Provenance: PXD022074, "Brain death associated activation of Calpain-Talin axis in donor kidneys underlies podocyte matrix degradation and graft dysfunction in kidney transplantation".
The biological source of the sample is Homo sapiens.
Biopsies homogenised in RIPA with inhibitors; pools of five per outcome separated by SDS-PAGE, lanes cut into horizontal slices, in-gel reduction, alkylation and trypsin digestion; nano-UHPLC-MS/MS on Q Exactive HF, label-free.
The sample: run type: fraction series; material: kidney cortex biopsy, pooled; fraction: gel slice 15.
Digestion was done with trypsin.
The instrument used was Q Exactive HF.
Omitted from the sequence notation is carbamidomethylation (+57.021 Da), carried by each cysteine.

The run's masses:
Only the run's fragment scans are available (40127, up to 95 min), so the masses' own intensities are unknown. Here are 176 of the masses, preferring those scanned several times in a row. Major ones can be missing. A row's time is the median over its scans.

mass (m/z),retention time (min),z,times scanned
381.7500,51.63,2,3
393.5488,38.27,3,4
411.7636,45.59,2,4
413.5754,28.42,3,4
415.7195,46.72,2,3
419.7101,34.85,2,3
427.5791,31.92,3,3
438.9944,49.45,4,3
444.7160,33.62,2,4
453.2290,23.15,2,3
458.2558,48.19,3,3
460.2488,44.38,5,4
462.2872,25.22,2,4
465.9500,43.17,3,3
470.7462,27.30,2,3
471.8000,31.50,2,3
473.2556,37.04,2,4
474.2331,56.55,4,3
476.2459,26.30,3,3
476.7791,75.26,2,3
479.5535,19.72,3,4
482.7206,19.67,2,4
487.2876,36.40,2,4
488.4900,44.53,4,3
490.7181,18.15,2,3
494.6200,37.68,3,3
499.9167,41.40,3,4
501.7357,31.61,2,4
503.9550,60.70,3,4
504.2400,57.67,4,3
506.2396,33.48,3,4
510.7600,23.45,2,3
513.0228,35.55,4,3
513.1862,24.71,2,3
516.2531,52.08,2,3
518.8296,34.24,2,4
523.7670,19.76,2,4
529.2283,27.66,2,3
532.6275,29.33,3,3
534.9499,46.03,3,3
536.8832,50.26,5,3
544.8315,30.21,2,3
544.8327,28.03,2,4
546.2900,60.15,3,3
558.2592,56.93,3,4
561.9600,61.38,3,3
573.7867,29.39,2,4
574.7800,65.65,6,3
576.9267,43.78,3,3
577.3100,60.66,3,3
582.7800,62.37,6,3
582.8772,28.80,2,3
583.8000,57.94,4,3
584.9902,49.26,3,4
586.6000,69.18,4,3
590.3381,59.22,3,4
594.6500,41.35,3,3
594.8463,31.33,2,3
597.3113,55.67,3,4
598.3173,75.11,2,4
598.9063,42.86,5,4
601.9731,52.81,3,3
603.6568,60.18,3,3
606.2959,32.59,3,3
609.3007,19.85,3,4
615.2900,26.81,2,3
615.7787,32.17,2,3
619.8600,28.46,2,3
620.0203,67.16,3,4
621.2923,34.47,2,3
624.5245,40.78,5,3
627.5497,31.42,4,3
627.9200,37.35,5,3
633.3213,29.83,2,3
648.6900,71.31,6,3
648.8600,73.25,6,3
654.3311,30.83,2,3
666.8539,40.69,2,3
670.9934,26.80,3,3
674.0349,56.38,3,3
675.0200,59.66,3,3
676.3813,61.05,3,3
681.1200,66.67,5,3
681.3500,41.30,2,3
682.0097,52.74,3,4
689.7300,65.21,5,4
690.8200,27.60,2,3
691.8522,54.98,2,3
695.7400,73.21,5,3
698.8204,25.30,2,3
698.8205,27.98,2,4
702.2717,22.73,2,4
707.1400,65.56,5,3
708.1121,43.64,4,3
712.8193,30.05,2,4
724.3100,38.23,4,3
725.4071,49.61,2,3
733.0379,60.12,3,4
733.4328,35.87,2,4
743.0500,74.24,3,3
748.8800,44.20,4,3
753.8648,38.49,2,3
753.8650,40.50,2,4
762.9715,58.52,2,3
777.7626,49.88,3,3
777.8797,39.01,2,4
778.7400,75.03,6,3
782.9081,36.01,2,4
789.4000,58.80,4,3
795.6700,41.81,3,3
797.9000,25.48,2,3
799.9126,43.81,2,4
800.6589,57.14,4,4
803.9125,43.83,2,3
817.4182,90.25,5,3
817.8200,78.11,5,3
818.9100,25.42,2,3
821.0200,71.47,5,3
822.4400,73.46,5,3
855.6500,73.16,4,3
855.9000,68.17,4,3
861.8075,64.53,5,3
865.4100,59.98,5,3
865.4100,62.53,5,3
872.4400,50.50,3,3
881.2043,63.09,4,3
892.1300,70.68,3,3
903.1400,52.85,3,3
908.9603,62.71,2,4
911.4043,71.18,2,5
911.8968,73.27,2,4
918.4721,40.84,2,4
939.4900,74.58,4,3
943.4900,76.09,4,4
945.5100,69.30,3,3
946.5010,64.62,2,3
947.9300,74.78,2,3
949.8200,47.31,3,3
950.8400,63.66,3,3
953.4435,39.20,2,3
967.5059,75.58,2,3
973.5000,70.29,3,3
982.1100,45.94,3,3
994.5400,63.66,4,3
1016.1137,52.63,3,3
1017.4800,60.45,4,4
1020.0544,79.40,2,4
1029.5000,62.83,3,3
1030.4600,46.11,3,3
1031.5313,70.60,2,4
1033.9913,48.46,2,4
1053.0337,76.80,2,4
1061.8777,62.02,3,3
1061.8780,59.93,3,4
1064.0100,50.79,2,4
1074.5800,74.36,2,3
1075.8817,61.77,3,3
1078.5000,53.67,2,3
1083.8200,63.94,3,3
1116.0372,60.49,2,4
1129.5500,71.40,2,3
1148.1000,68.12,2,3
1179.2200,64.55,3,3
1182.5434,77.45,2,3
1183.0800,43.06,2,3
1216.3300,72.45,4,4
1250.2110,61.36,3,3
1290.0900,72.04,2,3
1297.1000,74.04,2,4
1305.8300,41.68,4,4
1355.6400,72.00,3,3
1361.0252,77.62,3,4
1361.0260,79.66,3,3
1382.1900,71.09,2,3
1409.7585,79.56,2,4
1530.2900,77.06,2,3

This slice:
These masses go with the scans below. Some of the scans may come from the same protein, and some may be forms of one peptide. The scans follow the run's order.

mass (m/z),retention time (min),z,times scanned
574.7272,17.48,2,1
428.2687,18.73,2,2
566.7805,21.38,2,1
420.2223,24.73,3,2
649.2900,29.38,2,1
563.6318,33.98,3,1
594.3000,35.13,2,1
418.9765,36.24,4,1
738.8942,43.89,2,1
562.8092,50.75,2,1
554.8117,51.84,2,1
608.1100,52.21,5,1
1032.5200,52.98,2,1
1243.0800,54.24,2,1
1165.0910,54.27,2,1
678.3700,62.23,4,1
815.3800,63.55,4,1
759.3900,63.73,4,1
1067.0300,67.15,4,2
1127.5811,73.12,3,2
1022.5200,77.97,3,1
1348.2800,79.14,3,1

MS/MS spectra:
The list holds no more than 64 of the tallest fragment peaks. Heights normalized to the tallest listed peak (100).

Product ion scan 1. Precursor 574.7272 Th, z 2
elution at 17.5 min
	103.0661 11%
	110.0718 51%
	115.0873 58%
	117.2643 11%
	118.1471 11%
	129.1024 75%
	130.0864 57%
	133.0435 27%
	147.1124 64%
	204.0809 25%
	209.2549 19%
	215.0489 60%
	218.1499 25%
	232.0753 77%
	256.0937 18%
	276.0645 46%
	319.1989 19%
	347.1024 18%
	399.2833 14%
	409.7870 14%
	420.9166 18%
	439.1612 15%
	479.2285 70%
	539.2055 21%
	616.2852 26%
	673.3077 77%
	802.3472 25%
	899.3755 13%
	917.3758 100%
Peak identities: y1 (147.1124), y2 (218.1499), y3 (319.1989), y4 (479.2285), y5 (616.2852), y6 (673.3077), y7 (802.3472), y8 (917.3758), y9++ (539.2055), b2 (232.0753), b3 (347.1024), y1-H2O (129.1024), y1-NH3 (130.0864), y8-H2O (899.3755), a2 (204.0809), int. CD (276.0645), immonium H (110.0718), immonium C(cam) (133.0435)
Putative peptide: ACDEGHCTAK
Reliability: 99%

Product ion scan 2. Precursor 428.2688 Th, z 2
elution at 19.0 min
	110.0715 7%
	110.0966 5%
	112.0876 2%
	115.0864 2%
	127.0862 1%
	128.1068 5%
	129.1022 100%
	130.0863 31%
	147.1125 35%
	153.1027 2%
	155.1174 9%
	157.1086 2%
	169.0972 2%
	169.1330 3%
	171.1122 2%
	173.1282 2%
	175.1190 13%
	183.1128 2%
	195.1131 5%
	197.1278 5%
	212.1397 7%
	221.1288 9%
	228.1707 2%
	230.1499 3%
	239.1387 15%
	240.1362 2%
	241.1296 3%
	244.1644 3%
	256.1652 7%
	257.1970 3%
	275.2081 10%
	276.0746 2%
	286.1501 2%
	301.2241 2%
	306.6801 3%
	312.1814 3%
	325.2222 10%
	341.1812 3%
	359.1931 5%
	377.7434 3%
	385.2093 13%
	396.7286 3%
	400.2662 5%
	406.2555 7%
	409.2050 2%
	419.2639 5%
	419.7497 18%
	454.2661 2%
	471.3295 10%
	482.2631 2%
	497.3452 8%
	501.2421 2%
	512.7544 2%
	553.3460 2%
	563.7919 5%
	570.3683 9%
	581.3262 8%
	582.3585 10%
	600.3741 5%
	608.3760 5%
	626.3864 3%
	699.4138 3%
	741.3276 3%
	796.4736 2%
Peak identities: y1 (147.1125), y2 (275.2081), y4 (471.3295), y5 (600.3741), b2 (256.1652), b3 (385.2093), b4 (482.2631), b5 (581.3262), y1-H2O (129.1022), y1-NH3 (130.0863), y2-H2O (257.1970), y5-H2O (582.3585), b2-NH3 (239.1387), a2 (228.1707), a4 (454.2661), p-H2O++ (419.2639), p-NH3++ (419.7497), int. PVK (325.2222)
Putative peptide: [Delta:H(2)C(2)]-TKEPVKK
Reliability: 40%
Other possibilities: another sequence or form (confidence 60%)

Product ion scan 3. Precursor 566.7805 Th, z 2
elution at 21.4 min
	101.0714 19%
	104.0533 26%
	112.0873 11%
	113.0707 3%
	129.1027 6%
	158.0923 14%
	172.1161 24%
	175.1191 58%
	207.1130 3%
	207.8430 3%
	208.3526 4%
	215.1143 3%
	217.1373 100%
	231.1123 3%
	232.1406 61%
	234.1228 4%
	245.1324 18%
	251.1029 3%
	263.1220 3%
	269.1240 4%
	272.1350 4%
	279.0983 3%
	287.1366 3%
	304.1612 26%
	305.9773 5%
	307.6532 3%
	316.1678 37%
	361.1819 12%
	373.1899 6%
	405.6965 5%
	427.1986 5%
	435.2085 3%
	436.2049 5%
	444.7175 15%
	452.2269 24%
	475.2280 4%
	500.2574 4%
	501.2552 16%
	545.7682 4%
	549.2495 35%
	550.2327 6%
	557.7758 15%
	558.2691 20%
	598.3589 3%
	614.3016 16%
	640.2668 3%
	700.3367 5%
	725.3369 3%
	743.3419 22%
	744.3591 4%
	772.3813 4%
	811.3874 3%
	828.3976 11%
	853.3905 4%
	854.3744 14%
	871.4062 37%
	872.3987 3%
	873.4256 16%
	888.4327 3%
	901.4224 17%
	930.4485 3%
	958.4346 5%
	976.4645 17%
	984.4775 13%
Peak identities: y1 (175.1191), y2 (232.1406), y3 (361.1819), y5++ (316.1678), y7 (888.4327), y7++ (444.7175), y8++ (501.2552), b2 (245.1324), b3 (373.1899), b6 (772.3813), b7 (901.4224), b8 (958.4346), y1-NH3 (158.0923), y2-NH3 (215.1143), y4-NH3 (500.2574), y5-NH3 (614.3016), y5-NH3++ (307.6532), y6-NH3 (743.3419), y7-NH3 (871.4062), y7-NH3++ (436.2049), y8-NH3 (984.4775), a2 (217.1373), a7 (873.4256), a8 (930.4485), p-H2O++ (557.7758), p-NH3++ (558.2691), immonium Q (101.0714), immonium M (104.0533), immonium R-NH3 (112.0873)
Putative peptide: MLQENREGR
Reliability: 99%

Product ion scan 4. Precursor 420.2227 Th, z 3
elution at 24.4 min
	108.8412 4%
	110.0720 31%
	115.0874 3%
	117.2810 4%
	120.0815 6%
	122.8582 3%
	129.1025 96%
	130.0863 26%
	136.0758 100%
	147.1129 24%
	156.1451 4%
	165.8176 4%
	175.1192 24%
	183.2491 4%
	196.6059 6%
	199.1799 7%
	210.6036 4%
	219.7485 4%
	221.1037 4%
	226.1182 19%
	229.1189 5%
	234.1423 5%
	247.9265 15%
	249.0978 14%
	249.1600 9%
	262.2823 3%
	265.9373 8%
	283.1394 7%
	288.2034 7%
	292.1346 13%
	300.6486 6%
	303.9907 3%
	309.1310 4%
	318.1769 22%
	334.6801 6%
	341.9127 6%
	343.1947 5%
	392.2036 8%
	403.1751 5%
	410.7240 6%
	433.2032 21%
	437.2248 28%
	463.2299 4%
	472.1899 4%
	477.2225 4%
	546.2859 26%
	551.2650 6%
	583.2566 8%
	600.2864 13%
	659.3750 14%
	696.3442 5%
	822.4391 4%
Peak identities: y1 (147.1129), y3 (318.1769), y4 (433.2032), y5 (546.2859), y6 (659.3750), y7 (822.4391), b4 (437.2248), b5 (600.2864), b5++ (300.6486), y1-H2O (129.1025), y1-NH3 (130.0863), b3-NH3 (283.1394), b4-NH3++ (210.6036), b5-NH3 (583.2566), b5-NH3++ (292.1346), b6-NH3 (696.3442), int. LN[Deamidated] (229.1189), int. GNH (309.1310), int. GNHY (472.1899), immonium H (110.0720), immonium Y (136.0758)
Putative peptide: KGNHYILN[Deamidated]GNK
Reliability: 98%

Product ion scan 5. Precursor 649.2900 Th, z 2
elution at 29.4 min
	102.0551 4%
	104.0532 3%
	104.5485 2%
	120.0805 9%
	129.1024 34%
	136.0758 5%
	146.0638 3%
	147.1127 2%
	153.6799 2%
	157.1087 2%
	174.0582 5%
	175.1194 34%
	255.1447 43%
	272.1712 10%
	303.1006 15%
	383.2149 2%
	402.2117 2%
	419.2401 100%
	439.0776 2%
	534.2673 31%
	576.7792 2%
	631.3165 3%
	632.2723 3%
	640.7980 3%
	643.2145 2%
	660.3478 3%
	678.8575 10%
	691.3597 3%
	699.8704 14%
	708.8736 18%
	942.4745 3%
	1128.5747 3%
Peak identities: y1 (175.1194), y2 (272.1712), y3 (419.2401), y4 (534.2673), y1-H2O (157.1087), y2-NH3 (255.1447), y3-NH3 (402.2117), y5-NH3 (632.2723), immonium E (102.0551), immonium M (104.0532), immonium F (120.0805)
Putative peptide: M[Oxidation]TTVAEDDFPR
Reliability: 35%
Other possibilities: another sequence or form (confidence 65%)

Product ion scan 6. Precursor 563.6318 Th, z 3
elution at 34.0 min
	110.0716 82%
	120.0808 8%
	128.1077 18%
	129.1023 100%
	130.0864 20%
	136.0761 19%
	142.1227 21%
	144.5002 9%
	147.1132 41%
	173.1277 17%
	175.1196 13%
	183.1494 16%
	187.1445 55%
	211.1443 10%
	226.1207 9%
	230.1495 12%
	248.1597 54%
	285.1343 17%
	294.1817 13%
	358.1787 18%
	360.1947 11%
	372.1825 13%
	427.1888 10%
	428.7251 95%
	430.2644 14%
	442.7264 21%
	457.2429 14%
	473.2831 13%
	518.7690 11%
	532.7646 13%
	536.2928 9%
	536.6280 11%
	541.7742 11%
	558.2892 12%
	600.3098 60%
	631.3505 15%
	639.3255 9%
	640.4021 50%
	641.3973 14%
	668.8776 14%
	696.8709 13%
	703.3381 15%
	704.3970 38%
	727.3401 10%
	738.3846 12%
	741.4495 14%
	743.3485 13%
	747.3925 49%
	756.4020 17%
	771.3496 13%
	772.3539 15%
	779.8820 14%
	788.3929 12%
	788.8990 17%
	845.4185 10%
Peak identities: y1 (147.1132), y2 (248.1597), y6 (704.3970), y14++ (788.3929), b6 (600.3098), b7 (747.3925), b8++ (442.7264), b10++ (541.7742), y1-H2O (129.1023), y1-NH3 (130.0864), y2-H2O (230.1495), y4-CH4SO (430.2644), y6-CH4SO (640.4021), y7-CH4SO (741.4495), y9-H2O++ (536.2928), y14-CH4SO++ (756.4020), y14-NH3++ (779.8820), b10-H2O++ (532.7646), a2 (187.1445), int. PI-CO (183.1494), int. PI (211.1443), int. FH (285.1343), int. PIM[Oxidation] (358.1787), int. IM[Oxidation]V (360.1947), immonium H (110.0716), immonium F (120.0808), y14++ iso1 (788.8990)
Putative peptide: ITGGRDFHTPIM[Oxidation]VTK
Reliability: 98%

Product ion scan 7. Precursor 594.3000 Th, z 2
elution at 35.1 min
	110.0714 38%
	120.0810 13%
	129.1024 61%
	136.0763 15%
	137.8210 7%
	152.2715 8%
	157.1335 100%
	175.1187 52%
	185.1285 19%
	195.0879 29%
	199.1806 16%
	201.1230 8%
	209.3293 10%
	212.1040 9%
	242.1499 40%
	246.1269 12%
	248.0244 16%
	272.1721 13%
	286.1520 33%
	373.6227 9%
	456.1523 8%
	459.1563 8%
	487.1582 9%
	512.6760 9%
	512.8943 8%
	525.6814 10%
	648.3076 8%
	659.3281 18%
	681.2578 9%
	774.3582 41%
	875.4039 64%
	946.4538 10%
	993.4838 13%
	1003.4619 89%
Peak identities: y1 (175.1187), y2 (272.1721), y5 (659.3281), y6 (774.3582), y7 (875.4039), y9 (1003.4619), b2 (185.1285), b3 (242.1499), a2 (157.1335), int. NP (212.1040)
Putative peptide: ALGATDCLNPR
Reliability: 90%

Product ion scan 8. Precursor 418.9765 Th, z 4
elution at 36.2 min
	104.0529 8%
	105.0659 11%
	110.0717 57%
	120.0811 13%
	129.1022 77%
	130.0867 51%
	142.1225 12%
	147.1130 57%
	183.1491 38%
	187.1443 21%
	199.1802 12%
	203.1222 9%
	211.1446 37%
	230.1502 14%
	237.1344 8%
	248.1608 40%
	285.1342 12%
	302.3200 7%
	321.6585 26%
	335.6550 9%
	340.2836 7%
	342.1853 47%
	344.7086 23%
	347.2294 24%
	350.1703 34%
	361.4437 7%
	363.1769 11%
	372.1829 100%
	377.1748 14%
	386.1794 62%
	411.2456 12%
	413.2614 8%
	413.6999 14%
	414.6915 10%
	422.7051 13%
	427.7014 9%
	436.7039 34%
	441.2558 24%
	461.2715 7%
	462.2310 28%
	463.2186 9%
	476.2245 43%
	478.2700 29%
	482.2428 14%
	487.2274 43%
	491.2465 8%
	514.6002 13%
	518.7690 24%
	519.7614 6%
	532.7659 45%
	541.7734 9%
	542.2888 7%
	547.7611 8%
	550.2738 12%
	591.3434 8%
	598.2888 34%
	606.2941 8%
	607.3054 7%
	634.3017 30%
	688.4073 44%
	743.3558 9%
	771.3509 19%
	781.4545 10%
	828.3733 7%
Against scan 6, this peptide measures about 16.00 Da lighter. Shared peaks include that scan's b10++, y1 and y2. Shifted by that mass: scan 6's y6 to 688.4073.
Peak identities: y1 (147.1130), y2 (248.1608), y3 (347.2294), y4 (478.2700), y6 (688.4073), y6++ (344.7086), b10++ (541.7734), y1-H2O (129.1022), y1-NH3 (130.0867), y2-H2O (230.1502), b10-H2O++ (532.7659), a2 (187.1443), int. PIM (342.1853), int. GGRD (386.1794), int. PIMV (441.2558), int. GRDF (476.2245), immonium M (104.0529), immonium H (110.0717), immonium F (120.0811)
Putative peptide: ITGGRDFHTPIMVTK
Reliability: 90%

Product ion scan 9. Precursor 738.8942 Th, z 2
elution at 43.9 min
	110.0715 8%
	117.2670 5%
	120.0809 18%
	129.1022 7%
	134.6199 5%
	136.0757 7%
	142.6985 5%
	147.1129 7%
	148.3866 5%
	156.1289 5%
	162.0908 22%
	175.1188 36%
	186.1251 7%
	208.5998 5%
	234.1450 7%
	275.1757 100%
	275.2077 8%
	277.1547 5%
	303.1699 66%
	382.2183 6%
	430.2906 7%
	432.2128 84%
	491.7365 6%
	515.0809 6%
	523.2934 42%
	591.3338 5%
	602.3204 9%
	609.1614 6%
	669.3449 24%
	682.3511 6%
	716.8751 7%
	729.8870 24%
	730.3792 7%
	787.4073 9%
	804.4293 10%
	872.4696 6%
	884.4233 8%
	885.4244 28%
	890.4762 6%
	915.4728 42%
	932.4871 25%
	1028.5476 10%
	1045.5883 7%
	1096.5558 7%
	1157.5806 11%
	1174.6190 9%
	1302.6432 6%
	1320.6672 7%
Peak identities: y1 (175.1188), y3 (430.2906), y7 (804.4293), y9 (932.4871), y10 (1045.5883), y10++ (523.2934), y11 (1174.6190), y12++ (669.3449), b2 (303.1699), b3 (432.2128), b5 (602.3204), b7 (730.3792), y7-NH3 (787.4073), y9-NH3 (915.4728), y10-NH3 (1028.5476), y11-NH3 (1157.5806), y12-NH3 (1320.6672), a2 (275.1757), p-H2O++ (729.8870), immonium Y (136.0757)
Putative peptide: [Delta:H(2)C(2)]-LYEIGAGTSEVRR
Reliability: 90%

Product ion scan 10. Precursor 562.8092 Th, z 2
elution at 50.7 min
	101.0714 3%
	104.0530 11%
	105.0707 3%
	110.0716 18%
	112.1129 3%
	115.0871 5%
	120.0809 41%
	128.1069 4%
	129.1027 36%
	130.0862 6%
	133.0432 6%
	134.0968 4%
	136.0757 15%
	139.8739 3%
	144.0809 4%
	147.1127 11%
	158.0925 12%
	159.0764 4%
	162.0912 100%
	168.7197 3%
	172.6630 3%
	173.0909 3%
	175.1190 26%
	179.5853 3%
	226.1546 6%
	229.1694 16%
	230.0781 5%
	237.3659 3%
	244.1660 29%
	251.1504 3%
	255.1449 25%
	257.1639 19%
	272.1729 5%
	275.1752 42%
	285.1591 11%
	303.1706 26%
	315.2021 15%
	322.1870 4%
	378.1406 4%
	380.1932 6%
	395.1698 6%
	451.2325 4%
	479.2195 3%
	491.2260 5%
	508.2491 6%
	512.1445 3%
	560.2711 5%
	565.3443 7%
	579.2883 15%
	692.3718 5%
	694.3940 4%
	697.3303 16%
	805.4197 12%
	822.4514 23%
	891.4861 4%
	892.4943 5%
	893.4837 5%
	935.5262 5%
Peak identities: y1 (147.1127), y2 (244.1660), y3 (315.2021), y5 (565.3443), y6 (694.3940), y7 (822.4514), y8 (935.5262), b2 (303.1706), b4 (560.2711), b5 (697.3303), y1-H2O (129.1027), y1-NH3 (130.0862), y2-H2O (226.1546), y7-NH3 (805.4197), b2-H2O (285.1591), a1 (162.0912), a2 (275.1752), int. HL (251.1504), int. HLA (322.1870), int. EHL (380.1932), int. QEH (395.1698), int. EHLA (451.2325), int. LQEH (508.2491), immonium Q (101.0714), immonium H (110.0716), immonium F (120.0809)
Putative peptide: [Acetyl]-FLQEHLAPK
Reliability: 85%
Other possibilities: another sequence or form (confidence 15%)

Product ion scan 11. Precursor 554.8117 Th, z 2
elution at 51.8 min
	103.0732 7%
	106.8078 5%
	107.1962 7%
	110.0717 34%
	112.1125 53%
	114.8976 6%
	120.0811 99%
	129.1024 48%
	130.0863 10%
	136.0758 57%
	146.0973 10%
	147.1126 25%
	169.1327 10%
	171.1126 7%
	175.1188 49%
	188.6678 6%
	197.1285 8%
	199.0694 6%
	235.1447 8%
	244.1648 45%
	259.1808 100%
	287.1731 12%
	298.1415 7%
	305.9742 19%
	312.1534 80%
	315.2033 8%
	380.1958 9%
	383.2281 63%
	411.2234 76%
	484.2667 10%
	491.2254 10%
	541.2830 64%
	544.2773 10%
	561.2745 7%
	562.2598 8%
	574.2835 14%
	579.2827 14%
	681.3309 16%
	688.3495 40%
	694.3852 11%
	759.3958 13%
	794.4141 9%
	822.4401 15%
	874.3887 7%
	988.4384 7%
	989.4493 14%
Relative to scan 10, the neutral mass is about 16.00 Da lighter. The peaks in common include that scan's y1, y2, y3, y6 and y7. Shifted by that mass: that scan's b2 to 287.1731, b4 to 544.2773, b5 to 681.3309.
Peak identities: y1 (147.1126), y2 (244.1648), y3 (315.2033), y6 (694.3852), y7 (822.4401), b2 (287.1731), b4 (544.2773), b5 (681.3309), b6 (794.4141), y1-H2O (129.1024), y1-NH3 (130.0863), a1 (146.0973), a2 (259.1808), immonium H (110.0717), immonium F (120.0811)
Putative peptide: [Delta:H(2)C(2)]-FLQEHLAPK
Reliability: 85%
Other possibilities: another sequence or form (confidence 15%)

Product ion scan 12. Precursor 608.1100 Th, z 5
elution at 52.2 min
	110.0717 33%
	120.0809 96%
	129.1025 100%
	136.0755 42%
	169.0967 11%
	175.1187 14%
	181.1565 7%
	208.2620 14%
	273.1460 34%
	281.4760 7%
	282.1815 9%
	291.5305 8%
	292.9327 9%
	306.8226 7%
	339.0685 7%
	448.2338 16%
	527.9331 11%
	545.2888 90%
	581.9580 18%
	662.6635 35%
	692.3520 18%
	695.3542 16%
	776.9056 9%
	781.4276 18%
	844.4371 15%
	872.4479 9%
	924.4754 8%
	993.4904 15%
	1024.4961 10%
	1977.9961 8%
Peak identities: y1 (175.1187), y3 (448.2338), y4 (545.2888), y4++ (273.1460), y5 (692.3520), b14++ (872.4479), b14+++ (581.9580), b16++ (993.4904), b16+++ (662.6635), immonium H (110.0717), immonium F (120.0809), immonium Y (136.0755)
Putative peptide: RKPQIICYPETGHYIEPPYFPLCR with an M+2 precursor
Reliability: 90%

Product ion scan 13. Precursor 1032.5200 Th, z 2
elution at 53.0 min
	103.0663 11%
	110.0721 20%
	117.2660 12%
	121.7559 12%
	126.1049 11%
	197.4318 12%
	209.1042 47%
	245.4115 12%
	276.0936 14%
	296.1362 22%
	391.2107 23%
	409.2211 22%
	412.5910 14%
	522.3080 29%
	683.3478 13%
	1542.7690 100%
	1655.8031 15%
Peak identities: y14 (1542.7690), y15 (1655.8031), b2 (209.1042), b3 (296.1362), b4 (409.2211), b5 (522.3080), b4-H2O (391.2107), immonium H (110.0721)
Putative peptide: AHSLLPVDDAINGLSEEQR
Reliability: 60%
Other possibilities: another sequence or form (confidence 40%)

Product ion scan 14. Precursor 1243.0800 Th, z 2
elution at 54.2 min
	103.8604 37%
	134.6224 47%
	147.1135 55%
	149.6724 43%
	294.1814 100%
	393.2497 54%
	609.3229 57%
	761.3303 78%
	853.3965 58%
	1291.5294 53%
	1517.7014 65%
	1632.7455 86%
Peak identities: y1 (147.1135), y2 (294.1814), y3 (393.2497), y5 (609.3229), y7 (853.3965), b7 (761.3303), b15 (1517.7014), b16 (1632.7455)
Putative peptide: SSRPSMDSEGGSLLLDEDSEVFK
Reliability: 90%

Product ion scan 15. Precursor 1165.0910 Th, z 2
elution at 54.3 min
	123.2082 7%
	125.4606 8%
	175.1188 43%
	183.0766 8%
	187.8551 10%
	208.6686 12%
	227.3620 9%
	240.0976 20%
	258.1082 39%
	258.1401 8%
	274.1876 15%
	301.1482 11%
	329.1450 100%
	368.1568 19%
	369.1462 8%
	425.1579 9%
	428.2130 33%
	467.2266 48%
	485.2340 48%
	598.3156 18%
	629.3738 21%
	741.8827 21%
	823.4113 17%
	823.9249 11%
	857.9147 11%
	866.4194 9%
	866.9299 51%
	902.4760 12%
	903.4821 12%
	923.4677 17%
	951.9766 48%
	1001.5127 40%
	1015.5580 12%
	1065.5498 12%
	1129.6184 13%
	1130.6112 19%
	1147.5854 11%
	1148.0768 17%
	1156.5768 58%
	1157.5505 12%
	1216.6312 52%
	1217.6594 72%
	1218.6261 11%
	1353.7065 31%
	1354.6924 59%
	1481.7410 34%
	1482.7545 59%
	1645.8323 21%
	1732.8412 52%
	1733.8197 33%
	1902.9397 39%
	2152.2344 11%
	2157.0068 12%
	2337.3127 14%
Peak identities: y1 (175.1188), y2 (274.1876), y5 (629.3738), y7 (902.4760), y8 (1015.5580), y9 (1129.6184), y10 (1216.6312), y11 (1353.7065), y13 (1481.7410), y15++ (866.4194), b3 (258.1082), b4 (329.1450), b5 (428.2130), b6 (485.2340), b7 (598.3156), y15-NH3++ (857.9147), b2-H2O (183.0766), b3-H2O (240.0976), b6-H2O (467.2266), a4 (301.1482), p-NH3++ (1156.5768), y7 iso1 (903.4821), y13 iso1 (1482.7545)
Putative peptide: [Acetyl]-ASGAVGLSYGAHSNLCINQLVR
Reliability: 90%

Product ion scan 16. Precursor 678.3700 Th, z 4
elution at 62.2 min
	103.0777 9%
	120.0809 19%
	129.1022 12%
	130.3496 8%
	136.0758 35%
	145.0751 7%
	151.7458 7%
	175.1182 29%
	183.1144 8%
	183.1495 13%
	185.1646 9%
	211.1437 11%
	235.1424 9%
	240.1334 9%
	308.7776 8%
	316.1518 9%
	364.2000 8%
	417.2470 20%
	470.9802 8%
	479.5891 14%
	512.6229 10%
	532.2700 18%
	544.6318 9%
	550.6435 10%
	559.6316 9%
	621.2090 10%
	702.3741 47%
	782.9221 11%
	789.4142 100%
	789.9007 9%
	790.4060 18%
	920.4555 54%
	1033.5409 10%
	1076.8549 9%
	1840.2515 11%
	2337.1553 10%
Peak identities: y1 (175.1182), y3 (417.2470), y4 (532.2700), y6 (702.3741), y7 (789.4142), y8 (920.4555), y9 (1033.5409), b2 (211.1437), b16+++ (559.6316), a2 (183.1495), int. PAA (240.1334), immonium Y (136.0758)
Putative peptide: IPAANILGHENKGVYVLMSGLDLER with an M+1 precursor
Reliability: 80%
Other possibilities: IPAAN[Deamidated]ILGHENKGVYVLMSGLDLER (confidence 5%); another sequence or form (confidence 15%)

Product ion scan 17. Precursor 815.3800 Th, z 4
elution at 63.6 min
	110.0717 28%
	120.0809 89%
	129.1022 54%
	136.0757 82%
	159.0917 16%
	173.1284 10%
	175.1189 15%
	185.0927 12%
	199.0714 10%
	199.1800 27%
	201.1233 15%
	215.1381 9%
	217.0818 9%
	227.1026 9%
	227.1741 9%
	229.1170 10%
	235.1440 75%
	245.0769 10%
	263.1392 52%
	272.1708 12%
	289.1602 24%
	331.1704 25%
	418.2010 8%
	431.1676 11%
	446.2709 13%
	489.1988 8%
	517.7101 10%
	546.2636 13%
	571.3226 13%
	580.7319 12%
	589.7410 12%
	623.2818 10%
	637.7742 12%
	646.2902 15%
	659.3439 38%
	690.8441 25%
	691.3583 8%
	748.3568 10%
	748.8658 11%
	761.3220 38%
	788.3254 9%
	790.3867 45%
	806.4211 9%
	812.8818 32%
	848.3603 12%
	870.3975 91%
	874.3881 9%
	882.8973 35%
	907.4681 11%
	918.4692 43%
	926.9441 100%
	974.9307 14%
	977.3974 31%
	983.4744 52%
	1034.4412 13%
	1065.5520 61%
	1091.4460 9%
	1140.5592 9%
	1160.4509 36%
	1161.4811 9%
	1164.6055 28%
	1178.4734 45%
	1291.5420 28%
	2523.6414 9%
Peak identities: y1 (175.1189), y2 (289.1602), y3 (418.2010), y4 (546.2636), y5 (659.3439), y6 (790.3867), y7 (918.4692), y8 (1065.5520), y9 (1164.6055), y11++ (690.8441), y12++ (748.3568), y13++ (812.8818), y14++ (870.3975), y15++ (926.9441), y16++ (983.4744), y20++ (1140.5592), b3 (331.1704), b6 (646.2902), b7 (761.3220), b8 (848.3603), b9 (977.3974), b9++ (489.1988), b10 (1034.4412), b10++ (517.7101), b11 (1091.4460), b12 (1178.4734), b12++ (589.7410), b13 (1291.5420), b12-H2O (1160.4509), b12-H2O++ (580.7319), b13-NH3++ (637.7742), int. SL-CO (173.1284), int. PS (185.0927), int. SE-H2O (199.0714), int. LL-CO (199.1800), int. SL (201.1233), int. SE (217.0818), int. LL (227.1741), int. LD (229.1170), int. DE (245.0769), immonium F (120.0809)
Putative peptide: SSRPSMDSEGGSLLLDEDSEVFKMLQENR with an M+2 precursor
Reliability: 99%

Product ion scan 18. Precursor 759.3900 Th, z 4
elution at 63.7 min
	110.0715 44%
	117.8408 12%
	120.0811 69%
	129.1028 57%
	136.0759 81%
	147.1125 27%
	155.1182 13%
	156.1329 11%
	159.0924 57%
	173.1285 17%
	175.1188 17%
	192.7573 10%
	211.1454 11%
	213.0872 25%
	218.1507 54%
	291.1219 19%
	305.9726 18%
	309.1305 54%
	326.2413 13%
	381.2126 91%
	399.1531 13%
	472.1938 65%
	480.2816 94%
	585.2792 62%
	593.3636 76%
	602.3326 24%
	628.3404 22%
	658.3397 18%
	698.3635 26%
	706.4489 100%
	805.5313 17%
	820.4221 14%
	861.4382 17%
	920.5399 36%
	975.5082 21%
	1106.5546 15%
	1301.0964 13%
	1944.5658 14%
Peak identities: y1 (147.1125), y2 (218.1507), y3 (381.2126), y4 (480.2816), y5 (593.3636), y6 (706.4489), y8 (920.5399), y11++ (602.3326), b3 (309.1305), b4 (472.1938), b5 (585.2792), b6 (698.3635), y1-H2O (129.1028), b3-H2O (291.1219), int. PD (213.0872), int. VLI (326.2413), int. PDAD (399.1531), immonium H (110.0715), immonium F (120.0811), immonium Y (136.0759), immonium W (159.0924)
Putative peptide: GNHYILNGNKFWITN[Deamidated]GPDADVLIVYAK with an M+1 precursor
Reliability: 45%
Other possibilities: GNHYILN[Deamidated]GNKFWITNGPDADVLIVYAK with an M+1 precursor (confidence 35%); GNHYILNGN[Deamidated]KFWITNGPDADVLIVYAK with an M+1 precursor (confidence 5%); another sequence or form (confidence 15%)

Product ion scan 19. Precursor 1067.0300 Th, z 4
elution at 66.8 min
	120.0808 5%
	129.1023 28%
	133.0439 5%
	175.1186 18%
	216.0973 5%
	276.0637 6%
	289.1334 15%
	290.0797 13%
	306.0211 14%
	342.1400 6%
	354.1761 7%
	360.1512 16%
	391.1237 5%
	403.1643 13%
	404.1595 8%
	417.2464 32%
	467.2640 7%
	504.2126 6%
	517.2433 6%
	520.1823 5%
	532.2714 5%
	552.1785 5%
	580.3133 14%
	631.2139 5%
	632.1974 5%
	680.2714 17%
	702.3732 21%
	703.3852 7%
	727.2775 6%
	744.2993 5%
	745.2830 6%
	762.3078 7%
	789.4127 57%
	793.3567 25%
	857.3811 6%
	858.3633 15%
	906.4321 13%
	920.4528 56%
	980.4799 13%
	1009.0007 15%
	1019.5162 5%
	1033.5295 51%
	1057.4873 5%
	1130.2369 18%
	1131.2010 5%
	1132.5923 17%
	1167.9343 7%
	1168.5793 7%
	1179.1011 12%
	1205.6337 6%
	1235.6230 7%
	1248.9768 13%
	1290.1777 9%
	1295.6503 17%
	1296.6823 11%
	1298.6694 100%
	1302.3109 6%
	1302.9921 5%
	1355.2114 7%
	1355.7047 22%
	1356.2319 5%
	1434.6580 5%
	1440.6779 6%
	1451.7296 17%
Peak identities: y1 (175.1186), y3 (417.2464), y4 (532.2714), y6 (702.3732), y7 (789.4127), y8 (920.4528), y9 (1033.5295), y10 (1132.5923), y11 (1295.6503), y13 (1451.7296), y18++ (1009.0007), y21++ (1179.1011), y24++ (1298.6694), y25++ (1355.2114), y30+++ (1130.2369), y31+++ (1167.9343), y32+++ (1205.6337), b4 (360.1512), b5 (520.1823), b7 (762.3078), y24-NH3++ (1290.1777), b4-H2O (342.1400), b6-H2O (631.2139), b6-NH3 (632.1974), b7-H2O (744.2993), b7-NH3 (745.2830), b8-H2O (857.3811), b8-NH3 (858.3633), int. NT (216.0973), int. DC (276.0637), int. CK (289.1334), int. CE (290.0797), int. PAAN (354.1761), int. CEL (403.1643), int. DCK (404.1595), int. PAANI (467.2640), int. TCEL (504.2126), int. DCKI (517.2433), int. FEDC (552.1785), immonium F (120.0808), immonium C(cam) (133.0439), y25++ iso1 (1355.7047)
Putative peptide: GSNTCELIFEDCKIPAANILGHENKGVYVLMSGLDLER with an M+2 precursor
Reliability: 98%

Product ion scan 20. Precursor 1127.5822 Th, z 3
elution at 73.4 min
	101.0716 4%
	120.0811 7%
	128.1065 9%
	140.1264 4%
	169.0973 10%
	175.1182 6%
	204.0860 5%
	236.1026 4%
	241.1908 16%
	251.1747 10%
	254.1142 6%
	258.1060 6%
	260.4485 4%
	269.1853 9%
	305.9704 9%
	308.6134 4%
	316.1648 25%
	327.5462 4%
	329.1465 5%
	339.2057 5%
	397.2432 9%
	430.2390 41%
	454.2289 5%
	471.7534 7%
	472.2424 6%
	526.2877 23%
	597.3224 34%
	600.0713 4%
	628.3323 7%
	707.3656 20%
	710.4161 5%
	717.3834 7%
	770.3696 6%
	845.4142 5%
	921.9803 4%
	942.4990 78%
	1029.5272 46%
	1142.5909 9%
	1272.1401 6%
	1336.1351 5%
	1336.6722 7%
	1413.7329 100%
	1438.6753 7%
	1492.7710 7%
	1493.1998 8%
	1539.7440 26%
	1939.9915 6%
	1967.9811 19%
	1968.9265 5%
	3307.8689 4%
Peak identities: y1 (175.1182), y4 (430.2390), y7 (717.3834), y9 (942.4990), y9++ (471.7534), y10 (1029.5272), y14 (1413.7329), y14++ (707.3656), y29++ (1492.7710), b2 (269.1853), b3 (397.2432), b4 (526.2877), b5 (597.3224), b6 (710.4161), b14 (1539.7440), b18 (1967.9811), y3-NH3 (316.1648), b2-H2O (251.1747), b16-H2O++ (845.4142), a1 (128.1065), a2 (241.1908), int. PA (169.0973), int. QE (258.1060), int. QEA (329.1465), int. PSSLS (472.2424), immonium Q (101.0716), immonium F (120.0811)
Putative peptide: [Acetyl]-LLQEALEAEERGGTPAFLPSSLSPQSSLPASR
Reliability: 40%
Other possibilities: another sequence or form (confidence 60%)

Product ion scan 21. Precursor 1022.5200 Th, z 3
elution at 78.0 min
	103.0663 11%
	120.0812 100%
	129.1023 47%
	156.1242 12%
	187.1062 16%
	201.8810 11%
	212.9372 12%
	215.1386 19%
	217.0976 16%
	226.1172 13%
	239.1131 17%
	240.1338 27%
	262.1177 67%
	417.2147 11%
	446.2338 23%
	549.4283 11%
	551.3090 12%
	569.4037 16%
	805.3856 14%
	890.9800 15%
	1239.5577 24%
Peak identities: y4 (446.2338), y7 (805.3856), y11 (1239.5577), b2 (262.1177), y1-H2O (129.1023), y2-NH3 (187.1062), int. TL (215.1386), int. TH (239.1131), immonium F (120.0812)
Putative peptide: FNLDALVTHTLPFDKISEAFDLMNQGK with an M+1 precursor
Reliability: 60%
Other possibilities: another sequence or form (confidence 40%)

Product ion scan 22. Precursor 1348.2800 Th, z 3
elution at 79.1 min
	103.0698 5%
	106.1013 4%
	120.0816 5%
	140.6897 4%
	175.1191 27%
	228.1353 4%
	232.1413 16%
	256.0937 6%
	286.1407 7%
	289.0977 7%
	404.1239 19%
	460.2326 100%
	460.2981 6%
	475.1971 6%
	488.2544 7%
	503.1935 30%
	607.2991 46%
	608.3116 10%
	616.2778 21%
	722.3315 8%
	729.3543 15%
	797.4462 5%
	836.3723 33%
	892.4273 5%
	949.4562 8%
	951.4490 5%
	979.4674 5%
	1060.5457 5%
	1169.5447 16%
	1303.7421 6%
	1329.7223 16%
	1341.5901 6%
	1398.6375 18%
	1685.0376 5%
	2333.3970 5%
Peak identities: y1 (175.1191), y2 (232.1413), y4 (460.2326), y5 (607.2991), y6 (722.3315), y7 (836.3723), y8 (949.4562), y10 (1169.5447), y12 (1341.5901), b4 (404.1239), b5 (503.1935), b6 (616.2778), b7 (729.3543), b8 (892.4273), b9 (979.4674), a5 (475.1971), int. QV (228.1353), int. LDG (286.1407), int. QC (289.0977), immonium F (120.0816)
Putative peptide: DCAGVILYSAECATQVALDGIQCFGGN[Deamidated]GYINDFPMGR with an M+2 precursor
Reliability: 85%
Other possibilities: another sequence or form (confidence 15%)

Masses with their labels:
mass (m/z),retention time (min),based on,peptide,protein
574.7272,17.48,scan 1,ACDEGHCTAK,IVD
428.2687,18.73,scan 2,[Delta:H(2)C(2)]-TKEPVKK (only a guess),"HNRNPD, if the peptide is right"
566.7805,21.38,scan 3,MLQENREGR,PDLIM2
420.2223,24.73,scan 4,KGNHYILN[Deamidated]GNK,IVD
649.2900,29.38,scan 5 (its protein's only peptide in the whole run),M[Oxidation]TTVAEDDFPR (only a guess),"ARHGEF18, if the peptide is right (rests on one peptide)"
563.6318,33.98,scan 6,ITGGRDFHTPIM[Oxidation]VTK,PDLIM2
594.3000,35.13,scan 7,ALGATDCLNPR,ADH4
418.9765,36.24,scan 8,ITGGRDFHTPIMVTK,PDLIM2
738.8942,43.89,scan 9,[Delta:H(2)C(2)]-LYEIGAGTSEVRR,IVD
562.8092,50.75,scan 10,[Acetyl]-FLQEHLAPK,IVD
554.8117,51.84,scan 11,[Delta:H(2)C(2)]-FLQEHLAPK,IVD
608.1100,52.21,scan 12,RKPQIICYPETGHYIEPPYFPLCR with an M+2 precursor,ACOT2 (or a close relative)
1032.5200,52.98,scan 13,AHSLLPVDDAINGLSEEQR (uncertain),"IVD, if the peptide is right"
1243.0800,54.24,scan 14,SSRPSMDSEGGSLLLDEDSEVFK,PDLIM2
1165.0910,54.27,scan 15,[Acetyl]-ASGAVGLSYGAHSNLCINQLVR,IVD
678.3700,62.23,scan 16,IPAANILGHENKGVYVLMSGLDLER with an M+1 precursor (uncertain),IVD
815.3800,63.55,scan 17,SSRPSMDSEGGSLLLDEDSEVFKMLQENR with an M+2 precursor,PDLIM2
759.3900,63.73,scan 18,GNHYILNGNKFWITN[Deamidated]GPDADVLIVYAK with an M+1 precursor (uncertain),IVD
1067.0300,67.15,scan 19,GSNTCELIFEDCKIPAANILGHENKGVYVLMSGLDLER with an M+2 precursor,IVD
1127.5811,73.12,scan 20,[Acetyl]-LLQEALEAEERGGTPAFLPSSLSPQSSLPASR (only a guess),"PDLIM2, if the peptide is right"
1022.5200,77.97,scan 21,FNLDALVTHTLPFDKISEAFDLMNQGK with an M+1 precursor (uncertain),"ADH4, if the peptide is right"
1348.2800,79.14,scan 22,DCAGVILYSAECATQVALDGIQCFGGN[Deamidated]GYINDFPMGR with an M+2 precursor,IVD

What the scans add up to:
- Scans 1, 4, 9, 10, 11, 15, 16, 18, 19 and 22: 9 peptides of Isovaleryl-CoA dehydrogenase, mitochondrial (IVD, P26440). These scans cover residues 59-67, 121-142, 186-213, 250-287, 349-395 and 402-414 of its 426 residues. Scan 13 may belong here too.
- Scans 3, 6, 8, 14 and 17: 4 peptides of PDZ and LIM domain protein 2 (PDLIM2, Q96JY6). These scans cover residues 17-31 and 202-233 of its 352 residues. Scan 20 may belong here too.